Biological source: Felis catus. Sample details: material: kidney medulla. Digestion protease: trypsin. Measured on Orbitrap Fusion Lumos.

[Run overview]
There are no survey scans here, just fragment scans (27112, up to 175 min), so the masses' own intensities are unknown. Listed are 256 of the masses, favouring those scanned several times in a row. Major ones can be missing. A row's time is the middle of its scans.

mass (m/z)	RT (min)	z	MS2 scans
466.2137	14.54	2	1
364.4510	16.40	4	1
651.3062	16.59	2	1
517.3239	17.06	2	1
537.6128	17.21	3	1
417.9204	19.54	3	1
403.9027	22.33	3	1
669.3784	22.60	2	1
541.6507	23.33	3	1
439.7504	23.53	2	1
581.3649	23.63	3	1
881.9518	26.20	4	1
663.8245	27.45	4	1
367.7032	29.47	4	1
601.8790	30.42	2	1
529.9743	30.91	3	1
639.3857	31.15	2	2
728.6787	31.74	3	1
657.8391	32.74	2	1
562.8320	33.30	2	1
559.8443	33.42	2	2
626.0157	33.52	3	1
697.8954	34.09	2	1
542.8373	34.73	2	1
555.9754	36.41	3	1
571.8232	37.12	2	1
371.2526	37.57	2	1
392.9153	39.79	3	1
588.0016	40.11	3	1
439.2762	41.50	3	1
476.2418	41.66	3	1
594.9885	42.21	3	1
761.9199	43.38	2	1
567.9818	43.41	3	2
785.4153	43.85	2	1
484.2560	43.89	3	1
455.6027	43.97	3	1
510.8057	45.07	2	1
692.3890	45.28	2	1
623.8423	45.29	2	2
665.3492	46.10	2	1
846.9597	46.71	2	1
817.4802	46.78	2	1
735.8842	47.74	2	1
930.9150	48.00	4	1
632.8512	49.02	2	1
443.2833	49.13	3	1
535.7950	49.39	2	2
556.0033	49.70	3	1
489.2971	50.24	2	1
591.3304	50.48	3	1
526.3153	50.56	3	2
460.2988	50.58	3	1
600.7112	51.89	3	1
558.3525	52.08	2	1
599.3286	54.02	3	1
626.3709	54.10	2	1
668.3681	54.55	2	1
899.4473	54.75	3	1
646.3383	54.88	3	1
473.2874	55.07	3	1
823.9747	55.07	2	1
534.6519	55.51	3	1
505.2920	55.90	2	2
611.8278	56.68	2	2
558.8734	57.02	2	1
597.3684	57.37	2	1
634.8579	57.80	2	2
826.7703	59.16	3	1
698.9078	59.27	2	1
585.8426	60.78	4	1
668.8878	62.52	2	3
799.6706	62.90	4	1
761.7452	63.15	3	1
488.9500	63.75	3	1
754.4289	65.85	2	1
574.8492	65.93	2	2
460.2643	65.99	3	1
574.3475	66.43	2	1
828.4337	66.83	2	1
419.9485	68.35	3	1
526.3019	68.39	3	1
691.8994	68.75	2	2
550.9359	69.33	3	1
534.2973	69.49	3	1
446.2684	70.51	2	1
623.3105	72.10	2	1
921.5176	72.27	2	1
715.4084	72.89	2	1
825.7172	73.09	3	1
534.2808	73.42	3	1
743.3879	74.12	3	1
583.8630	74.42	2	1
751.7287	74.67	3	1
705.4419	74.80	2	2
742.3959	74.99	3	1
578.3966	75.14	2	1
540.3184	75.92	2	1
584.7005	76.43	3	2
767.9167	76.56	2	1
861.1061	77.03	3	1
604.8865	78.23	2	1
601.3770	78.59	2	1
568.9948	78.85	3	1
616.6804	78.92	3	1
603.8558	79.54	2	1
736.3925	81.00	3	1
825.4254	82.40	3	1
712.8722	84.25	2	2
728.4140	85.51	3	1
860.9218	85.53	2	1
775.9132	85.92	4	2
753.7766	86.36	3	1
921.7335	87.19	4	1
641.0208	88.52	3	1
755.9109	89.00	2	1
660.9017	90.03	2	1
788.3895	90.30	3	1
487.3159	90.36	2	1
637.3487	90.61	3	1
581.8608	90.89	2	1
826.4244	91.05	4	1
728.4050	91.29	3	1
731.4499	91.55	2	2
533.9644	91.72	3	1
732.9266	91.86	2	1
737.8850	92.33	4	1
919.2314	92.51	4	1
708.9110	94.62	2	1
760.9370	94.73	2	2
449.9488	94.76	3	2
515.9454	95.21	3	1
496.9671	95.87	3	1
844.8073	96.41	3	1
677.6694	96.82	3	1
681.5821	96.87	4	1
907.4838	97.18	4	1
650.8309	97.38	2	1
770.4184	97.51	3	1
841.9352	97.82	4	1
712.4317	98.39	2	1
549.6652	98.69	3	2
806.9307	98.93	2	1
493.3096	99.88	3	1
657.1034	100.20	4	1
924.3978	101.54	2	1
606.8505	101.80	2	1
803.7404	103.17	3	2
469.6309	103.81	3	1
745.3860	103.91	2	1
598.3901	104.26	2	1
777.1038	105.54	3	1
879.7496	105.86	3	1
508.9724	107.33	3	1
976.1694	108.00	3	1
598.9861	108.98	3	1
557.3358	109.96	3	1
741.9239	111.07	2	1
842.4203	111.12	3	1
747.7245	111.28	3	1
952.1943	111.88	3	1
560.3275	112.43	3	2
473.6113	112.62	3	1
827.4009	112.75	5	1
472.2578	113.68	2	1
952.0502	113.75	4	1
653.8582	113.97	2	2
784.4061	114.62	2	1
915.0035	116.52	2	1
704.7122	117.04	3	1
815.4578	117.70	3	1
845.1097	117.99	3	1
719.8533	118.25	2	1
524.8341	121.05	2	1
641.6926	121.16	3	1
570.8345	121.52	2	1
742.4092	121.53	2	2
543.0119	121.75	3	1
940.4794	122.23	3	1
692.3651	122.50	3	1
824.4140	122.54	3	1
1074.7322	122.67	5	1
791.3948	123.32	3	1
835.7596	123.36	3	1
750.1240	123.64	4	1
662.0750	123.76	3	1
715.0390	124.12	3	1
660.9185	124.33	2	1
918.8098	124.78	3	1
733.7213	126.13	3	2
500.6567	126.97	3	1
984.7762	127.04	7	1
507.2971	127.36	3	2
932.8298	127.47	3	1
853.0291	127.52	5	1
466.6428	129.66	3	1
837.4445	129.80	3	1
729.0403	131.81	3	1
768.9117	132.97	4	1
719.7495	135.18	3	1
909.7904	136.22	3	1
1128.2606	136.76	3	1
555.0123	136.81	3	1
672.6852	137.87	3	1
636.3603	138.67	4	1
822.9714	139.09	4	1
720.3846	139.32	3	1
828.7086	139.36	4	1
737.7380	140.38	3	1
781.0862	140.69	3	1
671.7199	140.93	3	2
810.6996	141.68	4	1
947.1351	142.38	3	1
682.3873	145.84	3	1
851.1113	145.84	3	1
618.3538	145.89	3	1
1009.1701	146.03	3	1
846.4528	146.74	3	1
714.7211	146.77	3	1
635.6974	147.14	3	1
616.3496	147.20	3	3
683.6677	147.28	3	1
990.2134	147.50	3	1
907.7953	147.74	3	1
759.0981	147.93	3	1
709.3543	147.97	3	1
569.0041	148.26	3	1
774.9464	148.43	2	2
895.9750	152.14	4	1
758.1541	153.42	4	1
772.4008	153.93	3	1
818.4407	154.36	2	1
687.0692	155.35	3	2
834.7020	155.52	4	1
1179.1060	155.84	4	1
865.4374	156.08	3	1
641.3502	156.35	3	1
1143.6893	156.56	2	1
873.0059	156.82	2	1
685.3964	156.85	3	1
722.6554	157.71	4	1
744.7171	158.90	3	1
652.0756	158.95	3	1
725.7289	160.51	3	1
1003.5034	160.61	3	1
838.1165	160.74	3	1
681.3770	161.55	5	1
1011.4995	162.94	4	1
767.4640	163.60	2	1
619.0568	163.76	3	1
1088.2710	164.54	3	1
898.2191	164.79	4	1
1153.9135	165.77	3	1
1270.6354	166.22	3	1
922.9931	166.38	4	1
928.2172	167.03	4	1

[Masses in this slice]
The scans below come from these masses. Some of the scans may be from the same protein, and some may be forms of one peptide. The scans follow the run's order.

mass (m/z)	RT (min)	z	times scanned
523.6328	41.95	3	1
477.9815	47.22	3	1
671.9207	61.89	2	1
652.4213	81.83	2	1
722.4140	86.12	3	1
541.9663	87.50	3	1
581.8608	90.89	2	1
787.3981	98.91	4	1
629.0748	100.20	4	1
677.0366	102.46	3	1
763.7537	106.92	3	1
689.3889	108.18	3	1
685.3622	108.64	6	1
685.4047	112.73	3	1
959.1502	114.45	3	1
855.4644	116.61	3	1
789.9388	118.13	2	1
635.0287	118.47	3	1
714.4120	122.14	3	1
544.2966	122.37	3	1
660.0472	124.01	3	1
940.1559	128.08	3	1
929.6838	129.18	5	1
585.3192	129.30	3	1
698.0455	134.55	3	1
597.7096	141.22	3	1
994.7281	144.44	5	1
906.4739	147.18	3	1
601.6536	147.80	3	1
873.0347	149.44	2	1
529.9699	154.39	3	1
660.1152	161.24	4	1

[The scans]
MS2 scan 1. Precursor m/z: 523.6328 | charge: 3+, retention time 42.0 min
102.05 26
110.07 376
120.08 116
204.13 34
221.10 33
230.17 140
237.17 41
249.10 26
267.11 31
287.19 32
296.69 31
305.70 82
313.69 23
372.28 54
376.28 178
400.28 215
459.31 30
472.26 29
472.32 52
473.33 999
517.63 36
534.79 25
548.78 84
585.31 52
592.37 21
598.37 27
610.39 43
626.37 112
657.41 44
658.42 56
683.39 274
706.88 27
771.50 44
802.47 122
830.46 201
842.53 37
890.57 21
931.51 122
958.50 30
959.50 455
Fragment ions: Imm-E at 102.05, Imm-H at 110.07, Imm-F at 120.08, whole tag at 230.17, y2 2+ at 237.17, internal EH-H2O at 249.10, internal EH at 267.11, b1 at 287.19, y3 2+ at 305.70, a2 at 372.28, y1 at 376.28, b2 at 400.28, y6 2+ at 472.26, y2 at 473.33, prec-H2O 3+ at 517.63, b8 2+ at 548.78, y8 2+ at 585.31, y3-H2O at 592.37, a4 at 598.37, y3 at 610.39, b4 at 626.37, b5 at 683.39, a6 at 802.47, b6 at 830.46, a7 at 931.51, b7 at 959.50
Proposed peptides:
  [TMT6plex]-GLPEGFEHPK[TMT6plex], high, 99%

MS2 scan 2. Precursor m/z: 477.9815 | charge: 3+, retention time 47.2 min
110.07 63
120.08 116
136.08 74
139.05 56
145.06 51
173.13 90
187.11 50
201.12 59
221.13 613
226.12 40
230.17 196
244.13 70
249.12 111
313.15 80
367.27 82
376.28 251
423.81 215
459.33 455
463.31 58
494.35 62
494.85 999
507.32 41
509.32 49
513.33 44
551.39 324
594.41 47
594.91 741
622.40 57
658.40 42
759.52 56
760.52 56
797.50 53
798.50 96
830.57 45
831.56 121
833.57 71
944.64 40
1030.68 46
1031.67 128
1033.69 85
Fragment ions: b2 at 145.06, internal SL-CO at 173.13, internal VS at 187.11, internal SL at 201.12, b3-H2O at 226.12, whole tag at 230.17, b3 at 244.13, b4-H2O at 313.15, y2 2+ at 367.27, y1 at 376.28, y3 2+ at 423.81, y4 2+ at 459.33, y5 2+ at 494.85, y6 2+ at 551.39, y7 2+ at 594.91
Proposed peptides:
  SGVSLAALK[TMT6plex]K[TMT6plex], high, 99%

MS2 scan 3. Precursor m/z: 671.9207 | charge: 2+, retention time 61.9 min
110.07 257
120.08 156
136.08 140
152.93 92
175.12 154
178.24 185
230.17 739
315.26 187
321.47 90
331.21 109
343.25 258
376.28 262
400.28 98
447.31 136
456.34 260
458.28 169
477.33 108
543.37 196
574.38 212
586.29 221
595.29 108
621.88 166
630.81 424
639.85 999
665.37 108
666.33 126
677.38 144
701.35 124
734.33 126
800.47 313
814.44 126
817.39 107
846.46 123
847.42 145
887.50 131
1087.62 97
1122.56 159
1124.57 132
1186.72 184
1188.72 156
Fragment ions: whole tag at 230.17, a1 at 315.26, b1 at 343.25, y1 at 376.28, b2 at 456.34, y2 at 477.33, b3 at 543.37, y3 at 574.38, y5 at 800.47, y6 at 887.50
Proposed peptides:
  [TMT6plex]-LLSPEPTK[TMT6plex], high, 98%

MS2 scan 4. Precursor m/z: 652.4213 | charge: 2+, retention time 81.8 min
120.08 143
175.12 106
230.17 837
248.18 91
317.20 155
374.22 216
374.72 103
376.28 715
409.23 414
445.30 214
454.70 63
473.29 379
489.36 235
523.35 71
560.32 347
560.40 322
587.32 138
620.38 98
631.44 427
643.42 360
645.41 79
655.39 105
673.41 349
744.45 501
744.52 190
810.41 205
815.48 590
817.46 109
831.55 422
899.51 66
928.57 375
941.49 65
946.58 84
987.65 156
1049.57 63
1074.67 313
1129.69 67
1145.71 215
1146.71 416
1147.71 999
Fragment ions: whole tag at 230.17, b1 at 317.20, b2 at 374.22, y1 at 376.28, a3 at 445.30, b3 at 473.29, y2 at 489.36, b4 at 560.32, y3 at 560.40, y4 at 631.44, prec-H2O 2+ at 643.42, a5 at 645.41, b5-H2O at 655.39, b5 at 673.41, b6 at 744.45, y5 at 744.52, b7 at 815.48, y6 at 831.55, b8 at 928.57, y8 at 987.65
Proposed peptides:
  [TMT6plex]-SGVSLAALK[TMT6plex], high, 99%

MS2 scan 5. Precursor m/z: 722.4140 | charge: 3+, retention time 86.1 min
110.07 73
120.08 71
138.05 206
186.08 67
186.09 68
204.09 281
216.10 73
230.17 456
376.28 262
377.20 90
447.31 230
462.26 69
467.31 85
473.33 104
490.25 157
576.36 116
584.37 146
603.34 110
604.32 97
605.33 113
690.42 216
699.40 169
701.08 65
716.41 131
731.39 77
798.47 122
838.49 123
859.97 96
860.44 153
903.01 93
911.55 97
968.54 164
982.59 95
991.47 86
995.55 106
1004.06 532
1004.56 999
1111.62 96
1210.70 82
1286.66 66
Fragment ions: whole tag at 230.17, y1 at 376.28, y2 at 447.31, a2 at 462.26, y4 2+ at 467.31, b2 at 490.25, y3 at 576.36, b3 at 603.34, prec-H2O 3+ at 716.41, b4 at 731.39, y10 2+ at 838.49, b10 2+ at 859.97, b5 at 860.44, y11 2+ at 903.01, b6 at 991.47
Proposed peptides:
  [TMT6plex]-MELQEMQLK[TMT6plex]EAK[TMT6plex], low, 50%
  [TMT6plex]-MEIQEMQLK[TMT6plex]EAK[TMT6plex], low, 50%
Mass alone cannot separate the I and L versions.

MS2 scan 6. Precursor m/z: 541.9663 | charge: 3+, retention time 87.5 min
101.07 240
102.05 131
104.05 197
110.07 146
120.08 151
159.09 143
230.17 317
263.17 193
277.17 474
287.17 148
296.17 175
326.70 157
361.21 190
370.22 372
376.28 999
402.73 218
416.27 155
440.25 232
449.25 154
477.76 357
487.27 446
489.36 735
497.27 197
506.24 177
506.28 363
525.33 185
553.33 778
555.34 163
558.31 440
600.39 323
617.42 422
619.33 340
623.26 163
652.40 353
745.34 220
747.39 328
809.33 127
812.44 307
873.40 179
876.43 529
Fragment ions: Imm-Q at 101.07, Imm-E at 102.05, Imm-M at 104.05, whole tag at 230.17, y1 at 376.28, y2 at 489.36, b2 at 506.24, b3-CH4SO at 555.34, y3-NH3 at 600.39, y3 at 617.42, b3 at 619.33, b4 at 747.39, b5-CH4SO at 812.44, b5 at 876.43
Proposed peptides:
  [TMT6plex]-M[Oxidation]ELQEMQLK[TMT6plex], low, 50%
  [TMT6plex]-M[Oxidation]EIQEMQLK[TMT6plex], low, 50%
Mass alone cannot separate the I and L versions.

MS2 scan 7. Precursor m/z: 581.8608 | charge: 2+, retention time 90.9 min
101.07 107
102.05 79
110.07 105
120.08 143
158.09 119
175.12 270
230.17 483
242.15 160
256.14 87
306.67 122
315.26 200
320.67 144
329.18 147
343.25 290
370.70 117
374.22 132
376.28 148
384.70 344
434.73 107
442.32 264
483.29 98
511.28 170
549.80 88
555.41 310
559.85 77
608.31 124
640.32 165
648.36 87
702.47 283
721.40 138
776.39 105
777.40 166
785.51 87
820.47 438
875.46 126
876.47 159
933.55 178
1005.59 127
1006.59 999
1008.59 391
Fragment ions: Imm-Q at 101.07, Imm-F at 120.08, y1-NH3 at 158.09, y1 at 175.12, whole tag at 230.17, a1 at 315.26, b1 at 343.25, b2 at 442.32, b3 at 555.41, y5 at 608.31, b4 at 702.47, y6 at 721.40, b5-H2O at 785.51, y7 at 820.47
Proposed peptides:
  [TMT6plex]-IVIFTQGR, high, 99%
Further peaks fit a co-eluting peptide: [TMT6plex]-SGHEQVVEMLLDR, 3+, precursor 581.31. Ions: b2 at 374.22, b3 at 511.28, b4 at 640.32, y6 at 776.39, y7 at 875.46

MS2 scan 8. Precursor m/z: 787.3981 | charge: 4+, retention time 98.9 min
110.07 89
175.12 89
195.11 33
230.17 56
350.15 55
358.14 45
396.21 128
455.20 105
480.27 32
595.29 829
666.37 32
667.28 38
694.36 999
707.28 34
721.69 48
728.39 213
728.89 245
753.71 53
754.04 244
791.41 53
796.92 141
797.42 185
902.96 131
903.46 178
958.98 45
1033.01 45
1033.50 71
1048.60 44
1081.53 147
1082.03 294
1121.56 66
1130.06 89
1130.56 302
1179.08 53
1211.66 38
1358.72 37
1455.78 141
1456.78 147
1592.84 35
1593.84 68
Fragment ions: Imm-H at 110.07, y1 at 175.12, internal PP at 195.11, whole tag at 230.17, internal PDH at 350.15, internal PME at 358.14, internal PPME at 455.20, b2 at 480.27, b3 at 595.29, a4 at 666.37, internal PPMEPD at 667.28, b4 at 694.36, internal PMEPDH at 707.28, y10 2+ at 728.39, y10 2+ isotope at 728.89, y17 3+ at 753.71, b5 at 791.41, y11 2+ at 796.92, y11 2+ isotope at 797.42, y13 2+ at 902.96, y13 2+ isotope at 903.46, y14-NH3 2+ at 958.98, y15 2+ at 1033.01, y15 2+ isotope at 1033.50, y7 at 1048.60, y16 2+ at 1081.53, y16 2+ isotope at 1082.03, y17 2+ at 1130.06, y8 at 1211.66, y9 at 1358.72, y10 at 1455.78, y10 isotope at 1456.78, y11 at 1592.84
Proposed peptides:
  [TMT6plex]-SYDVPPPPMEPDHPFYSNISK[TMT6plex]DR, high, 99%

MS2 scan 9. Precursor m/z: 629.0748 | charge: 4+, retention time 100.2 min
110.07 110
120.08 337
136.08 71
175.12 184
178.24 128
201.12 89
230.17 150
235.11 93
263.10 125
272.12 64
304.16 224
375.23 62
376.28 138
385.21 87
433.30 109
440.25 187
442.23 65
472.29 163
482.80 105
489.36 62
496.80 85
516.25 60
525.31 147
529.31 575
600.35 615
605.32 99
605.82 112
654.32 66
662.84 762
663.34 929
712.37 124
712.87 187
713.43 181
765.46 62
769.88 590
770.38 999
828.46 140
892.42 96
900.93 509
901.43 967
Fragment ions: Imm-H at 110.07, Imm-F at 120.08, y1 at 175.12, internal SI at 201.12, whole tag at 230.17, internal DF-CO at 235.11, internal DF at 263.10, y3 at 375.23, b5 2+ at 440.25, b9 3+ at 442.23, y4 at 472.29, b6 2+ at 496.80, b7 2+ at 525.31, y5 at 529.31, y6 at 600.35, b8 2+ at 605.32, b8 2+ isotope at 605.82, b9-NH3 2+ at 654.32, b9 2+ at 662.84, b9 2+ isotope at 663.34, b10 2+ at 712.37, b10 2+ isotope at 712.87, y7 at 713.43, b4 at 765.46, b11 2+ at 769.88, b11 2+ isotope at 770.38, y8 at 828.46, b13-NH3 2+ at 892.42, b13 2+ at 900.93, b13 2+ isotope at 901.43
Proposed peptides:
  [TMT6plex]-REHINLGC[Carbamidomethyl]DVDFDIAGPSIR, high, 99%

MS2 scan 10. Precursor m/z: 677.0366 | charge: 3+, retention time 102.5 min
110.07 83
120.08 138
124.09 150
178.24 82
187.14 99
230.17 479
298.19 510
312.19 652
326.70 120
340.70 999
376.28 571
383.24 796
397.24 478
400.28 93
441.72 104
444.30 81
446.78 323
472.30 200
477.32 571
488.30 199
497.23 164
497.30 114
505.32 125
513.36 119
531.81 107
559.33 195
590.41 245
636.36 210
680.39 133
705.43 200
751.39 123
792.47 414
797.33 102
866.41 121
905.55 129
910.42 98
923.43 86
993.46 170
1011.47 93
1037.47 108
Fragment ions: Imm-H at 110.07, whole tag at 230.17, y1 at 376.28, y2 at 477.32, b10-H2O 2+ at 497.23, y3 at 590.41, y4 at 705.43, y5 at 792.47, b8 at 797.33, y6 at 905.55, b9 at 910.42, b10-H2O at 993.46, b10 at 1011.47
Proposed peptides:
  NGGLGHM[Oxidation]NITLLSDLTK[TMT6plex], high, 99%

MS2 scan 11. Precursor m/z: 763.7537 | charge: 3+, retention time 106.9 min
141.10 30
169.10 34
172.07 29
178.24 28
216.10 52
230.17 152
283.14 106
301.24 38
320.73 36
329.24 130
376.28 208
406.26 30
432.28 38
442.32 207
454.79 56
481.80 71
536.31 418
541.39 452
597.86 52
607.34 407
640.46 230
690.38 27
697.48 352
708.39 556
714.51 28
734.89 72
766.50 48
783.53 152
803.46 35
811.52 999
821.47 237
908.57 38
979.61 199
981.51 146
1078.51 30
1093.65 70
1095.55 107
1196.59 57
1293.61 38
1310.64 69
Fragment ions: internal PA-CO at 141.10, internal PA at 169.10, internal GN at 172.07, internal NT at 216.10, whole tag at 230.17, internal NPA at 283.14, a1 at 301.24, b1 at 329.24, y1 at 376.28, b2 at 442.32, y2 at 536.31, b3 at 541.39, y3 at 607.34, b4 at 640.46, y4-H2O at 690.38, b5 at 697.48, y4 at 708.39, a6 at 783.53, y5-H2O at 803.46, b6 at 811.52, y5 at 821.47, b7 at 908.57, b8 at 979.61, y6 at 981.51, y7-NH3 at 1078.51, b9 at 1093.65, y7 at 1095.55, y8 at 1196.59, y9-NH3 at 1293.61, y9 at 1310.64
Proposed peptides:
  [TMT6plex]-VIVVGNPANTNC[Carbamidomethyl]LTAC[Carbamidomethyl]K[TMT6plex], high, 99%

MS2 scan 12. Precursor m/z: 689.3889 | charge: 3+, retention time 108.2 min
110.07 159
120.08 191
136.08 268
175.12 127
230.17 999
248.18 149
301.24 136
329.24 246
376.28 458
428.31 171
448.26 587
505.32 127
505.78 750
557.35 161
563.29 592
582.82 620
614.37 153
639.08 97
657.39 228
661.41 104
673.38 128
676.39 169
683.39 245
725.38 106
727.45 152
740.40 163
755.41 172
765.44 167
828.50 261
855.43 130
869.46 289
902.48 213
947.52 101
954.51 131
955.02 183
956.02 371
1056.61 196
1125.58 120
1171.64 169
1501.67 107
Fragment ions: Imm-F at 120.08, whole tag at 230.17, a1 at 301.24, b1 at 329.24, y1 at 376.28, b2 at 428.31, y5 2+ at 448.26, y2 at 505.32, y6 2+ at 505.78, b3 at 557.35, y7 2+ at 563.29, b4 at 614.37, prec-H2O 3+ at 683.39, b5 at 727.45, y11 2+ at 755.41, b6 at 828.50, y13 2+ at 869.46, b8 at 1056.61, y7 at 1125.58, b9 at 1171.64
Proposed peptides:
  [TMT6plex]-VVEGLTIN[Deamidated]DFSREK[TMT6plex], high, 99%

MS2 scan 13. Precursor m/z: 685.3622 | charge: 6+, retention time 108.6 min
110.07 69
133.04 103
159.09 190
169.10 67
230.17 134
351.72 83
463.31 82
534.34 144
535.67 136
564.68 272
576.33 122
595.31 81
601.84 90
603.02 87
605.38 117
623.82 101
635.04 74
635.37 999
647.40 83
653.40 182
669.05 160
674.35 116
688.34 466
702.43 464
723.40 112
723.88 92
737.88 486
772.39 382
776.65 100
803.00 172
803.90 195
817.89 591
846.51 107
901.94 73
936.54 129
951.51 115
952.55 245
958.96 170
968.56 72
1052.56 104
Fragment ions: Imm-H at 110.07, Imm-C(cam) at 133.04, Imm-W at 159.09, internal PA at 169.10, whole tag at 230.17, y5 2+ at 351.72, y2 at 463.31, y3 at 534.34, y11 3+ at 535.67, y12 3+ at 564.68, b3 at 576.33, b8 2+ at 595.31, y13 3+ at 603.02, y4 at 605.38, b9 2+ at 623.82, y14 3+ at 635.37, y8 2+ at 647.40, y15 3+ at 669.05, b10 2+ at 688.34, y5 at 702.43, b4 at 723.40, b11 2+ at 737.88, y11 2+ at 803.00, b12 2+ at 817.89, y12 2+ at 846.51, b14 2+ at 901.94, y7 at 936.54, b6 at 951.51, y14 2+ at 952.55, b15 2+ at 958.96, b7 at 1052.56
Proposed peptides:
  [TMT6plex]-AFQFVETHGEVC[Carbamidomethyl]PANWTPDSPTIK[TMT6plex]PHPAASK[TMT6plex], high, 99%

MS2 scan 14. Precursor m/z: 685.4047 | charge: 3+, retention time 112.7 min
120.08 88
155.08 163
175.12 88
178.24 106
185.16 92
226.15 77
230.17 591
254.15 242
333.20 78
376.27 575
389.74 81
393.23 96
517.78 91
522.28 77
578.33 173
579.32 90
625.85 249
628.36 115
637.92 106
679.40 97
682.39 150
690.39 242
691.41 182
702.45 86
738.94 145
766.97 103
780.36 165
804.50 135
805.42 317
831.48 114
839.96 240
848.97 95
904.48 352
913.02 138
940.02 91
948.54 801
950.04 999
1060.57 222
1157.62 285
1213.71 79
Fragment ions: whole tag at 230.17, y1 at 376.27, b1 at 393.23, b2 at 522.28, y3 at 578.33, b6 2+ at 625.85, y7 2+ at 637.92, prec-H2O 3+ at 679.40, b7 2+ at 682.39, y4 at 691.41, y8 2+ at 702.45, b8 2+ at 738.94, y9 2+ at 766.97, b4 at 780.36, y5 at 804.50, y10 2+ at 831.48, b10 2+ at 839.96
Proposed peptides:
  [TMT6plex]-YEEEIK[TMT6plex]LLSDK[TMT6plex], high, 99%

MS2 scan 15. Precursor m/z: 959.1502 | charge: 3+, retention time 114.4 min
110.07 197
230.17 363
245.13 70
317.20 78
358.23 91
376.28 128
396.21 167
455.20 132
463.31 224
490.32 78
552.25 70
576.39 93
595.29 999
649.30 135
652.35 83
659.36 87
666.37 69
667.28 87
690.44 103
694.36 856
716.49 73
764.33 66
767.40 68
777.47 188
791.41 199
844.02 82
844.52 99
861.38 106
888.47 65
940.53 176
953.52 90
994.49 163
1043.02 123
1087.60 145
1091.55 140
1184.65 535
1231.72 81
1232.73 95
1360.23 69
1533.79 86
Relative to scan 8, this peptide measures about 271.13 Da lighter. The peaks in common include that scan's b3, b4 and b5. Shifted by that mass, divided by the ion's charge: that scan's y7 to 777.47 (y5 here), y8 to 940.53 (y6 here), y9 to 1087.60 (y7 here), y10 to 1184.65 (y8 here), y13 2+ to 767.40 (y11 2+ here).
Fragment ions: Imm-H at 110.07, whole tag at 230.17, internal PF at 245.13, b1 at 317.20, y1 at 376.28, internal PPME at 455.20, y2 at 463.31, internal PPPME at 552.25, y3 at 576.39, b3 at 595.29, internal PPPPME at 649.30, y9-H2O 2+ at 652.35, a4 at 666.37, internal PPMEPD at 667.28, y4 at 690.44, b4 at 694.36, y11 2+ at 767.40, y5 at 777.47, b5 at 791.41, b6 at 888.47, y6 at 940.53, y15 2+ at 994.49, y16 2+ at 1043.02, y7 at 1087.60, y17 2+ at 1091.55, y8 at 1184.65, y11 at 1533.79
Proposed peptides:
  [TMT6plex]-SYDVPPPPMEPDHPFYSNISK[TMT6plex], high, 99%

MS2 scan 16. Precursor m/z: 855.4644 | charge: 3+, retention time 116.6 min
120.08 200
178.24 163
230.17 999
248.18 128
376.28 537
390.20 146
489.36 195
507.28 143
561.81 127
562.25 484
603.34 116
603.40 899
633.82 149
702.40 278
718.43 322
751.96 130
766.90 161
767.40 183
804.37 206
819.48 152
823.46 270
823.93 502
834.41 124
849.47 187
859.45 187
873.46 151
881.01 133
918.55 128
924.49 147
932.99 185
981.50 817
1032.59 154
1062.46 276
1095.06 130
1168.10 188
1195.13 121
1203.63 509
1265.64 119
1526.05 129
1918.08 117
Fragment ions: whole tag at 230.17, y1 at 376.28, b1 at 390.20, y2 at 489.36, b3 at 562.25, y3 at 603.40, y4 at 718.43, y9 2+ at 751.96, b9 2+ at 766.90, b9 2+ isotope at 767.40, b5 at 804.37, y5 at 819.48, b10 2+ at 823.93, prec-H2O 3+ at 849.47, b11 2+ at 873.46, y11 2+ at 881.01, y6 at 918.55, b13 2+ at 981.50, y7 at 1032.59, b7 at 1062.46, b15 2+ at 1095.06
Proposed peptides:
  [TMT6plex]-C[Carbamidomethyl]GDLEEELK[TMT6plex]NVTN[Deamidated]NLK[TMT6plex], high, 99%

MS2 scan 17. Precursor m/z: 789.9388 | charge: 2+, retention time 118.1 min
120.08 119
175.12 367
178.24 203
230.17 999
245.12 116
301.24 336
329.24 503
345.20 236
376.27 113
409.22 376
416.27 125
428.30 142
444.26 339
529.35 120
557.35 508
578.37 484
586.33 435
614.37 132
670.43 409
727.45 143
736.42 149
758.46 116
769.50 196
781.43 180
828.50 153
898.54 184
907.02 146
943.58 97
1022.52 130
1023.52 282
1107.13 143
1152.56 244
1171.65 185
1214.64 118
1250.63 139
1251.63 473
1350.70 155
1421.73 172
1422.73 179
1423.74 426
Compared with scan 12, this peptide measures about 487.28 Da lighter. The peaks in common include scan 12's b1, b2, b3, b4, b5 and b6.
Fragment ions: Imm-F at 120.08, y1 at 175.12, whole tag at 230.17, y2-NH3 at 245.12, a1 at 301.24, b1 at 329.24, y3 at 409.22, b2 at 428.30, a3 at 529.35, b3 at 557.35, b4 at 614.37, b5 at 727.45, b6 at 828.50, y9 at 1022.52, y11 at 1250.63
Proposed peptides:
  [TMT6plex]-VVEGLTINDFSR, high, 99%

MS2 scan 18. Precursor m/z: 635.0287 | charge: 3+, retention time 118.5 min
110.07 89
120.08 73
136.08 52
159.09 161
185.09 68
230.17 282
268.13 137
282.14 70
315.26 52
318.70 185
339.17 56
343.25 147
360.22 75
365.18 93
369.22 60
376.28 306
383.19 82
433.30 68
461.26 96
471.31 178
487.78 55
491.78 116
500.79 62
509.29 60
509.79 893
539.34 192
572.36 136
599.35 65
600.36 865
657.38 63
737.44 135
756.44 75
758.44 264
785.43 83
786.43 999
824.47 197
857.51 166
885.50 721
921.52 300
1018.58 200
Fragment ions: Imm-Y at 136.08, Imm-W at 159.09, internal PS at 185.09, whole tag at 230.17, internal PPS at 282.14, a1 at 315.26, y3 2+ at 318.70, b1 at 343.25, y4-H2O 2+ at 360.22, y4 2+ at 369.22, y1 at 376.28, internal PPST at 383.19, y6 2+ at 461.26, b2 at 471.31, y7-H2O 2+ at 500.79, y7 2+ at 509.79, y2 at 539.34, a3 at 572.36, b3 at 600.36, y4 at 737.44, a4 at 758.44, b4 at 786.43, y5 at 824.47, a5 at 857.51, b5 at 885.50, y6 at 921.52, y7 at 1018.58
Proposed peptides:
  [TMT6plex]-IQEWVPPSTPYK[TMT6plex], high, 99%

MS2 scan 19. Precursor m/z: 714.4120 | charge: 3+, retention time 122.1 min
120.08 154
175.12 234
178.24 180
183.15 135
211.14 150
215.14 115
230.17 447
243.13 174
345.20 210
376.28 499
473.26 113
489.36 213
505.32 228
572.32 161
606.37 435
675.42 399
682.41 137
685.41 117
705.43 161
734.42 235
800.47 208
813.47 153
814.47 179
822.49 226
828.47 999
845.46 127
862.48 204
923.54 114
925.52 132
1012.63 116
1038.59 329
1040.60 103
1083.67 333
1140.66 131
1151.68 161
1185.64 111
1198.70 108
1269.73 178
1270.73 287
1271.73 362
Fragment ions: whole tag at 230.17, y1 at 376.28, y2 at 505.32, y3 at 606.37, y4 at 734.42, a5 at 800.47, b5 at 828.47, y5-NH3 at 845.46, y5 at 862.48, b6 at 925.52, b7 at 1038.59, b8 at 1151.68, y8-H2O at 1198.70
Proposed peptides:
  [TMT6plex]-LEENLPILQQQTEK[TMT6plex], high, 99%

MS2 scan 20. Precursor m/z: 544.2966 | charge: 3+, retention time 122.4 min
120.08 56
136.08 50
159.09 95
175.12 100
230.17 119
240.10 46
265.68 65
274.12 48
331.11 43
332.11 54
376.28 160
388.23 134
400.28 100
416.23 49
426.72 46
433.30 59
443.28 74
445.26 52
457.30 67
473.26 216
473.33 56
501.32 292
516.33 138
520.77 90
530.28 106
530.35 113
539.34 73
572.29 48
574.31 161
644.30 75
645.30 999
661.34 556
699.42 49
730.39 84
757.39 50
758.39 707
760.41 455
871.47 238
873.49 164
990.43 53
Fragment ions: Imm-W at 159.09, y1 at 175.12, whole tag at 230.17, internal SW at 274.12, y3 at 388.23, b3 at 530.28, y4 at 574.31, b4 at 645.30, y5 at 661.34, a5 at 730.39, b5 at 758.39, y6 at 760.41, b6 at 871.47, y7 at 873.49
Proposed peptides:
  [TMT6plex]-ANDDIIVSWVNR, high, 99%

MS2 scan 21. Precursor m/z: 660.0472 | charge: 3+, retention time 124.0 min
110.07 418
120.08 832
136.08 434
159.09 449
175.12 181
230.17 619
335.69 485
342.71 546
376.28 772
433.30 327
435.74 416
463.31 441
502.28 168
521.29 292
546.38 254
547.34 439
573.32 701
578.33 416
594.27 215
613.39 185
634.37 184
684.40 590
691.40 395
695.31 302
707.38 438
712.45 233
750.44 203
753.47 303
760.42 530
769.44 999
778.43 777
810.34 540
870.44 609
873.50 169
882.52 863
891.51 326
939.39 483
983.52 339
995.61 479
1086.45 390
Fragment ions: whole tag at 230.17, y1 at 376.28, y2 at 433.30, y3 at 546.38, b4 at 613.39, b5 at 712.45
Proposed peptides:
  [TMT6plex]-VGQVVLSGVDTM[Oxidation]LGK[TMT6plex] selected as M+1, low, 45%

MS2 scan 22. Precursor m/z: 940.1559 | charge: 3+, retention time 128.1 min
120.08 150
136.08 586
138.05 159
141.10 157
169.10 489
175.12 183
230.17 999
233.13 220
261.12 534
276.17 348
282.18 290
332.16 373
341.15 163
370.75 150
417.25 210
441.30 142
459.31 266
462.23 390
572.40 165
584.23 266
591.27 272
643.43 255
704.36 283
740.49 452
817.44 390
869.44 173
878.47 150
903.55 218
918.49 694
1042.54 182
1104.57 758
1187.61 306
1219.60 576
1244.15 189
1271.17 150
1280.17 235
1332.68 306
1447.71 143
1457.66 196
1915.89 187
Fragment ions: Imm-Y at 136.08, internal PA-CO at 141.10, internal PA at 169.10, y1 at 175.12, whole tag at 230.17, a2 at 233.13, b2 at 261.12, y2 at 276.17, internal PAL at 282.18, b3 at 332.16, internal PEN at 341.15, internal TK[TMT6plex]-H2O at 441.30, internal TK[TMT6plex] at 459.31, y4 at 462.23, internal LTK[TMT6plex] at 572.40, internal PENQD at 584.23, y5 at 591.27, internal ALTK[TMT6plex] at 643.43, y6 at 704.36, internal PALTK[TMT6plex] at 740.49, y7 at 817.44, b6 at 903.55, y8 at 918.49, y9 at 1104.57, y18 2+ at 1187.61, y10 at 1219.60, y19 2+ at 1244.15, y11 at 1332.68, y12 at 1447.71, y16 at 1915.89
Proposed peptides:
  YPALTK[TMT6plex]PENQDIDWTLLEGETR, high, 99%

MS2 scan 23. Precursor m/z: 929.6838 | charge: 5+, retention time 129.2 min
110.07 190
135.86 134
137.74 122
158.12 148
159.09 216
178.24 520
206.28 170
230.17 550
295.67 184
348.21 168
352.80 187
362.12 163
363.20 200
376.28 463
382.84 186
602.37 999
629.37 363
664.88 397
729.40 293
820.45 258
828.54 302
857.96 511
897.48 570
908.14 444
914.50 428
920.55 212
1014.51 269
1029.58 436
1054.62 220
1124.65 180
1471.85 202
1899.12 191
Fragment ions: no assignments
Proposed peptides: not identified

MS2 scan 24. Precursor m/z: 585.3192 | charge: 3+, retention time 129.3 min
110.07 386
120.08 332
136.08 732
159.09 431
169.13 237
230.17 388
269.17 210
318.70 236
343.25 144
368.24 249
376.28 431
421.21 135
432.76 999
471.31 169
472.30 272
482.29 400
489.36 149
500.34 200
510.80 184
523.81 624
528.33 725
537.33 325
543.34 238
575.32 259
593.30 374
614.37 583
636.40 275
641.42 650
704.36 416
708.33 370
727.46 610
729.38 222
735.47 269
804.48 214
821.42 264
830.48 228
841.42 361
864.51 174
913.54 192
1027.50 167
Fragment ions: Imm-H at 110.07, Imm-W at 159.09, whole tag at 230.17, b1 at 343.25, y7 2+ at 421.21, b2 at 472.30, b3 at 543.34, y5 at 575.32, b4 at 614.37, y6 at 704.36, b5 at 727.46, y7 at 841.42, b6 at 913.54, y8 at 1027.50
Proposed peptides:
  [TMT6plex]-IEAAIWHEIEASR, high, 99%

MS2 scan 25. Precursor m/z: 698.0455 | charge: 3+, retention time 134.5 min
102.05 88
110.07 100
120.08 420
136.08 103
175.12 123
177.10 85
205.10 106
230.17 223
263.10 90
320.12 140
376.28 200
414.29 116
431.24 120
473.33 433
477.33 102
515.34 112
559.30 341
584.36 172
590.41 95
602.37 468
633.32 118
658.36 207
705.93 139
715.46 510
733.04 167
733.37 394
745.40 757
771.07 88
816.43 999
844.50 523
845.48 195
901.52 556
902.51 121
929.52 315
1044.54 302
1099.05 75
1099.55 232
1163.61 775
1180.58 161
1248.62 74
Fragment ions: Imm-E at 102.05, Imm-F at 120.08, y1 at 175.12, internal GF-CO at 177.10, internal GF at 205.10, whole tag at 230.17, internal FD at 263.10, internal GFD at 320.12, b2 at 414.29, y3 at 431.24, b3 at 515.34, y4 at 559.30, b4-H2O at 584.36, b4 at 602.37, y5 at 658.36, b5 at 715.46, y6 at 745.40, y7 at 816.43, b6 at 844.50, b7 at 901.52, y8 at 929.52, y9 at 1044.54, b9 at 1163.61, y11 at 1248.62
Proposed peptides:
  [TMT6plex]-LATSLEGFDIASVQQQR, high, 99%

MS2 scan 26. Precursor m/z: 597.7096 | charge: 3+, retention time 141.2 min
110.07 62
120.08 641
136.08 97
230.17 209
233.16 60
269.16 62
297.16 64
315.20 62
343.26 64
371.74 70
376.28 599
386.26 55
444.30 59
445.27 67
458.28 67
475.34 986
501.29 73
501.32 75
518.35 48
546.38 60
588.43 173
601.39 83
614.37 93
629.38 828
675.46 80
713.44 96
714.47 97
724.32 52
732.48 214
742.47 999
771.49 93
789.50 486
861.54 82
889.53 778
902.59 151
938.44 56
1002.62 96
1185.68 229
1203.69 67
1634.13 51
Fragment ions: Imm-F at 120.08, whole tag at 230.17, b1 at 343.26, y1 at 376.28, b2 at 444.30, y2 at 475.34, b3 at 501.32, y3 at 588.43, a4 at 601.39, b4 at 629.38, y4 at 675.46, y5-H2O at 714.47, y5 at 732.48, b5 at 742.47, y6-H2O at 771.49, y6 at 789.50, a6 at 861.54, b6 at 889.53, y7 at 902.59, b7 at 1002.62, b10-H2O at 1185.68, b10 at 1203.69
Proposed peptides:
  [TMT6plex]-LTGQLFLGGSIVK[TMT6plex], high, 99%

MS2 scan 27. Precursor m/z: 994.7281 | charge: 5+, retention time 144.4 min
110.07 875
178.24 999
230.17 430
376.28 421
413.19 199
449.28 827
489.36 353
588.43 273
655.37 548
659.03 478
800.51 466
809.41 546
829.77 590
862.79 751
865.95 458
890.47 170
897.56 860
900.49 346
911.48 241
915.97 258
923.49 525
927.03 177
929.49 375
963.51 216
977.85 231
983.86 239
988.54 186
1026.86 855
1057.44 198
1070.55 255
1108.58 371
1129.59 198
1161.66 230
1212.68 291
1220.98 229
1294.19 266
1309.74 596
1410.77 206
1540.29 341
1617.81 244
Fragment ions: Imm-H at 110.07, whole tag at 230.17, y1 at 376.28, internal PPMS at 413.19, y6 2+ at 449.28, y2 at 489.36, y3 at 588.43, y10 2+ at 655.37, b13 3+ at 659.03, y5 at 800.51, b12 2+ at 809.41, b18 3+ at 829.77, b19 3+ at 862.79, y6 at 897.56, b6 at 900.49, y36 5+ at 911.48, b21 3+ at 929.49, b22 3+ at 983.86, b23 3+ at 1026.86, b24 3+ at 1070.55, b16 2+ at 1129.59, y9 at 1212.68, y10 at 1309.74, y11 at 1410.77, b12 at 1617.81
Proposed peptides:
  [TMT6plex]-ADRQEAVFENLDK[TMT6plex]PGETQVISYEMLHVTPPMSPPDVLK[TMT6plex] selected as M+1, medium, 80%
  [TMT6plex]-ADRQEAVFENLDK[TMT6plex]PGETQ[Deamidated]VISYEMLHVTPPMSPPDVLK[TMT6plex], very low, 5%
A deamidated peptide is hard to tell from a heavier isotope of the unmodified one.

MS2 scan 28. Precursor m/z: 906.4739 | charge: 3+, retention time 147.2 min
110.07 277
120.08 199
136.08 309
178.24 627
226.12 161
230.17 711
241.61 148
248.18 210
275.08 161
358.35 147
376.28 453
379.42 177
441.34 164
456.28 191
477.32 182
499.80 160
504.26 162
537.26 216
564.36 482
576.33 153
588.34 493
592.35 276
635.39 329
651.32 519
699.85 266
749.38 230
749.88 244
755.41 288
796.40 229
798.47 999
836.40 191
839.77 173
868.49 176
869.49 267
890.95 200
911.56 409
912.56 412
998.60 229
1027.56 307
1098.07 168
Fragment ions: Imm-Y at 136.08, whole tag at 230.17, y1 at 376.28, y2 at 477.32, y3 at 564.36, b4 at 588.34, y4 at 635.39, b6 at 798.47, y6 at 869.49, b7 at 911.56, b7 isotope at 912.56, b8 at 998.60, y8 at 1027.56
Proposed peptides:
  [TMT6plex]-VAGMPLISSTC[Carbamidomethyl]NMVSAAYASTK[TMT6plex], fairly high, 90%

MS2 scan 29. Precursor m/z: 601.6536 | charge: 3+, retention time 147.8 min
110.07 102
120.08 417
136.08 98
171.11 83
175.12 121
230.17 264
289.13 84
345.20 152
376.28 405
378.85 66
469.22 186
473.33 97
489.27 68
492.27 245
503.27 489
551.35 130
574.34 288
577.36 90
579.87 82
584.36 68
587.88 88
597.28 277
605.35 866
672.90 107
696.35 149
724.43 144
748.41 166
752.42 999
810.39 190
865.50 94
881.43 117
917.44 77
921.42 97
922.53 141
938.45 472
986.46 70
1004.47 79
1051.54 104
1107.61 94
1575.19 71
Fragment ions: Imm-F at 120.08, Imm-Y at 136.08, internal LG at 171.11, y1 at 175.12, whole tag at 230.17, y2-NH3 at 289.13, b1 at 345.20, y3 at 469.22, b2 at 492.27, a3 at 577.36, y4 at 597.28, b3 at 605.35, y5 at 696.35, a4 at 724.43, b4 at 752.42, y6 at 810.39, b5 at 865.50, y7 at 881.43, y8-NH3 at 921.42, b6 at 922.53, y8 at 938.45, y9 at 1051.54, b8 at 1107.61
Proposed peptides:
  [TMT6plex]-DFLFLGANVQYMR, high, 99%

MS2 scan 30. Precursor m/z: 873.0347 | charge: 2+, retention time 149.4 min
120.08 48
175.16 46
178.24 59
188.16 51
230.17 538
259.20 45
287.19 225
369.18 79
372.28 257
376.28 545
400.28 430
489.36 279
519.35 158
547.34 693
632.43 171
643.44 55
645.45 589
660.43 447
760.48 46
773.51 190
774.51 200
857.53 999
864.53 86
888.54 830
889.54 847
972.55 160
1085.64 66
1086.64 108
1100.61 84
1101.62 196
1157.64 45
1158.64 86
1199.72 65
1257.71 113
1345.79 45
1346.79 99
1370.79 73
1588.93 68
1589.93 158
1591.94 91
Fragment ions: Imm-F at 120.08, whole tag at 230.17, a1 at 259.20, b1 at 287.19, internal PN[Deamidated]GV at 369.18, a2 at 372.28, y1 at 376.28, b2 at 400.28, y2 at 489.36, a3 at 519.35, b3 at 547.34, a4 at 632.43, y4 at 645.45, b4 at 660.43, y5 at 760.48, b5 at 773.51, y6 at 857.53, b6 at 888.54, b6 isotope at 889.54, y7 at 972.55, y8 at 1085.64, b8 at 1100.61, b9 at 1157.64, y10 at 1345.79
Proposed peptides:
  [TMT6plex]-GLFIIDPN[Deamidated]GVIK[TMT6plex], high, 99%

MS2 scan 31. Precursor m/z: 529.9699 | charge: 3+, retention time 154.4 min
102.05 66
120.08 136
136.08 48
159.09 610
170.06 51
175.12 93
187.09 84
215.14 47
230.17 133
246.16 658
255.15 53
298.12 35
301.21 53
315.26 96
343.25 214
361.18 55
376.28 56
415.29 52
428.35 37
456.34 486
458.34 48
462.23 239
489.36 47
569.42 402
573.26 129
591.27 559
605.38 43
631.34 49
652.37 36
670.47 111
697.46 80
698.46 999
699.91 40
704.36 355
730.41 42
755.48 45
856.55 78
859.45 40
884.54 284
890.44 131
Fragment ions: Imm-E at 102.05, Imm-W at 159.09, y1 at 175.12, whole tag at 230.17, y2 at 246.16, a1 at 315.26, b1 at 343.25, y3 at 361.18, a2 at 428.35, b2 at 456.34, y4 at 462.23, b3 at 569.42, y5-H2O at 573.26, y5 at 591.27, a4 at 670.47, b4 at 698.46, y6 at 704.36, a5 at 856.55, b5 at 884.54, y7 at 890.44
Proposed peptides:
  [TMT6plex]-ILIEWLETDAR, high, 99%

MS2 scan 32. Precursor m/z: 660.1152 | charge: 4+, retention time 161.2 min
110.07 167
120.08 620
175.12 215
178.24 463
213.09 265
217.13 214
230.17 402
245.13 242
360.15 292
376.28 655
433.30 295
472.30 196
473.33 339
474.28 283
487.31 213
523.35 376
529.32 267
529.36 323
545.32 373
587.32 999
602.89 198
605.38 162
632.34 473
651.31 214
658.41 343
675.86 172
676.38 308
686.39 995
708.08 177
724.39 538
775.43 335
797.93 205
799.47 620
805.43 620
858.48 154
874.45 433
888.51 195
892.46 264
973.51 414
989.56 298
Fragment ions: Imm-H at 110.07, Imm-F at 120.08, internal PD at 213.09, internal PF-CO at 217.13, whole tag at 230.17, internal PF at 245.13, internal FPD at 360.15, y1 at 376.28, b2 at 472.30, y2 at 523.35, b3 at 587.32, y9 2+ at 675.86, b4 at 686.39, y10 2+ at 724.39, y4 at 775.43, y11 2+ at 797.93, b5 at 799.47, y5 at 888.51, y6 at 989.56
Proposed peptides:
  [TMT6plex]-IEDVLPFFPDFVTIDHFK[TMT6plex], high, 99%

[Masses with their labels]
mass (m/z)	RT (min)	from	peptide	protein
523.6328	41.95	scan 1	[TMT6plex]-GLPEGFEHPK[TMT6plex]	CBLIF
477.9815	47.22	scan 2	SGVSLAALK[TMT6plex]K[TMT6plex]	H1-3
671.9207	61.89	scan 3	[TMT6plex]-LLSPEPTK[TMT6plex]	EIF2AK2
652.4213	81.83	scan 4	[TMT6plex]-SGVSLAALK[TMT6plex]	H1-3
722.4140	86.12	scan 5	[TMT6plex]-MELQEMQLK[TMT6plex]EAK[TMT6plex] (I or L uncertain)	TPM4
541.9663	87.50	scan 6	[TMT6plex]-M[Oxidation]ELQEMQLK[TMT6plex] (I or L uncertain)	TPM4
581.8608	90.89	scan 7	[TMT6plex]-IVIFTQGR	ADK
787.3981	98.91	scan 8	[TMT6plex]-SYDVPPPPMEPDHPFYSNISK[TMT6plex]DR	PGAM1
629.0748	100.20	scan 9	[TMT6plex]-REHINLGC[Carbamidomethyl]DVDFDIAGPSIR	VDAC2
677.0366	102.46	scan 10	NGGLGHM[Oxidation]NITLLSDLTK[TMT6plex]	PRDX3
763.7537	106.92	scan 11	[TMT6plex]-VIVVGNPANTNC[Carbamidomethyl]LTAC[Carbamidomethyl]K[TMT6plex]	MDH1
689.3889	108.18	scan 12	[TMT6plex]-VVEGLTIN[Deamidated]DFSREK[TMT6plex]	MDH1
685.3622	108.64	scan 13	[TMT6plex]-AFQFVETHGEVC[Carbamidomethyl]PANWTPDSPTIK[TMT6plex]PHPAASK[TMT6plex]	PRDX3
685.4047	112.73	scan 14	[TMT6plex]-YEEEIK[TMT6plex]LLSDK[TMT6plex]	TPM4
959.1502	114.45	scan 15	[TMT6plex]-SYDVPPPPMEPDHPFYSNISK[TMT6plex]	PGAM1
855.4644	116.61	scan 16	[TMT6plex]-C[Carbamidomethyl]GDLEEELK[TMT6plex]NVTN[Deamidated]NLK[TMT6plex]	TPM4
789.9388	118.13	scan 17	[TMT6plex]-VVEGLTINDFSR	MDH1
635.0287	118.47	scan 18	[TMT6plex]-IQEWVPPSTPYK[TMT6plex]	NDUFA12
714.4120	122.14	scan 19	[TMT6plex]-LEENLPILQQQTEK[TMT6plex]	PLIN3
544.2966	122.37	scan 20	[TMT6plex]-ANDDIIVSWVNR	PLS3
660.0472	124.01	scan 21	[TMT6plex]-VGQVVLSGVDTM[Oxidation]LGK[TMT6plex] selected as M+1 (only a guess)	PLIN3, if the peptide is right
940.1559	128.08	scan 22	YPALTK[TMT6plex]PENQDIDWTLLEGETR	PLS3
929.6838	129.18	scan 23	unknown	-
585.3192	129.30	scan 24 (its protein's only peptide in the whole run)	[TMT6plex]-IEAAIWHEIEASR	MRPL19 (rests on one peptide)
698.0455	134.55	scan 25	[TMT6plex]-LATSLEGFDIASVQQQR	PLIN3
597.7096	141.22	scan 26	[TMT6plex]-LTGQLFLGGSIVK[TMT6plex]	SELENBP1
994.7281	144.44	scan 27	[TMT6plex]-ADRQEAVFENLDK[TMT6plex]PGETQVISYEMLHVTPPMSPPDVLK[TMT6plex] selected as M+1 (uncertain)	CBLIF
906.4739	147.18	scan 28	[TMT6plex]-VAGMPLISSTC[Carbamidomethyl]NMVSAAYASTK[TMT6plex]	PLIN3
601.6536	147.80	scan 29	[TMT6plex]-DFLFLGANVQYMR	LBP
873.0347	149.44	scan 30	[TMT6plex]-GLFIIDPN[Deamidated]GVIK[TMT6plex]	PRDX3
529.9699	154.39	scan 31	[TMT6plex]-ILIEWLETDAR	EPHX2
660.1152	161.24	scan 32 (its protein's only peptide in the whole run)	[TMT6plex]-IEDVLPFFPDFVTIDHFK[TMT6plex]	VPS18 (rests on one peptide)

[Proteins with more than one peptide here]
- Scans 1 and 27: 2 peptides of FAD/NAD(P)-binding domain-containing protein (CBLIF, A0ABI7X8H4). These scans cover residues 233-242 and 345-382 of its 527 residues.
- Scans 2 and 4: 2 peptides of H15 domain-containing protein (H1-3, A0ABI7Y5R8). These scans cover residues 56-65 of its 222 residues.
- Scans 5, 6, 14 and 16: 4 peptides of Tropomyosin 4 (TPM4, A0ABI7YWZ5). These scans cover residues 105-116, 154-169 and 185-195 of its 248 residues.
- Scans 8 and 15: 2 peptides of Phosphoglycerate mutase (PGAM1, A0ABI7Y6N8). These scans cover residues 196-218 of its 332 residues.
- Scans 10, 13 and 30: 3 peptides of Thioredoxin-dependent peroxide reductase, mitochondrial (PRDX3, A0ABI7WRS3). These scans cover residues 151-167, 186-197 and 219-249 of its 257 residues.
- Scans 11, 12 and 17: 3 peptides of Malate dehydrogenase, cytoplasmic (MDH1, Q7YRU4). These scans cover residues 126-142 and 299-312 of its 334 residues.
- Scans 19, 25 and 28: 3 peptides of Perilipin (PLIN3, A0ABI8AS21). These scans cover residues 35-56, 109-122 and 224-240 of its 444 residues. Scan 21 may belong here too.
- Scans 20 and 22: 2 peptides of Plastin-3 (PLS3, A0ABI7VY50). These scans cover residues 386-407 and 528-539 of its 639 residues.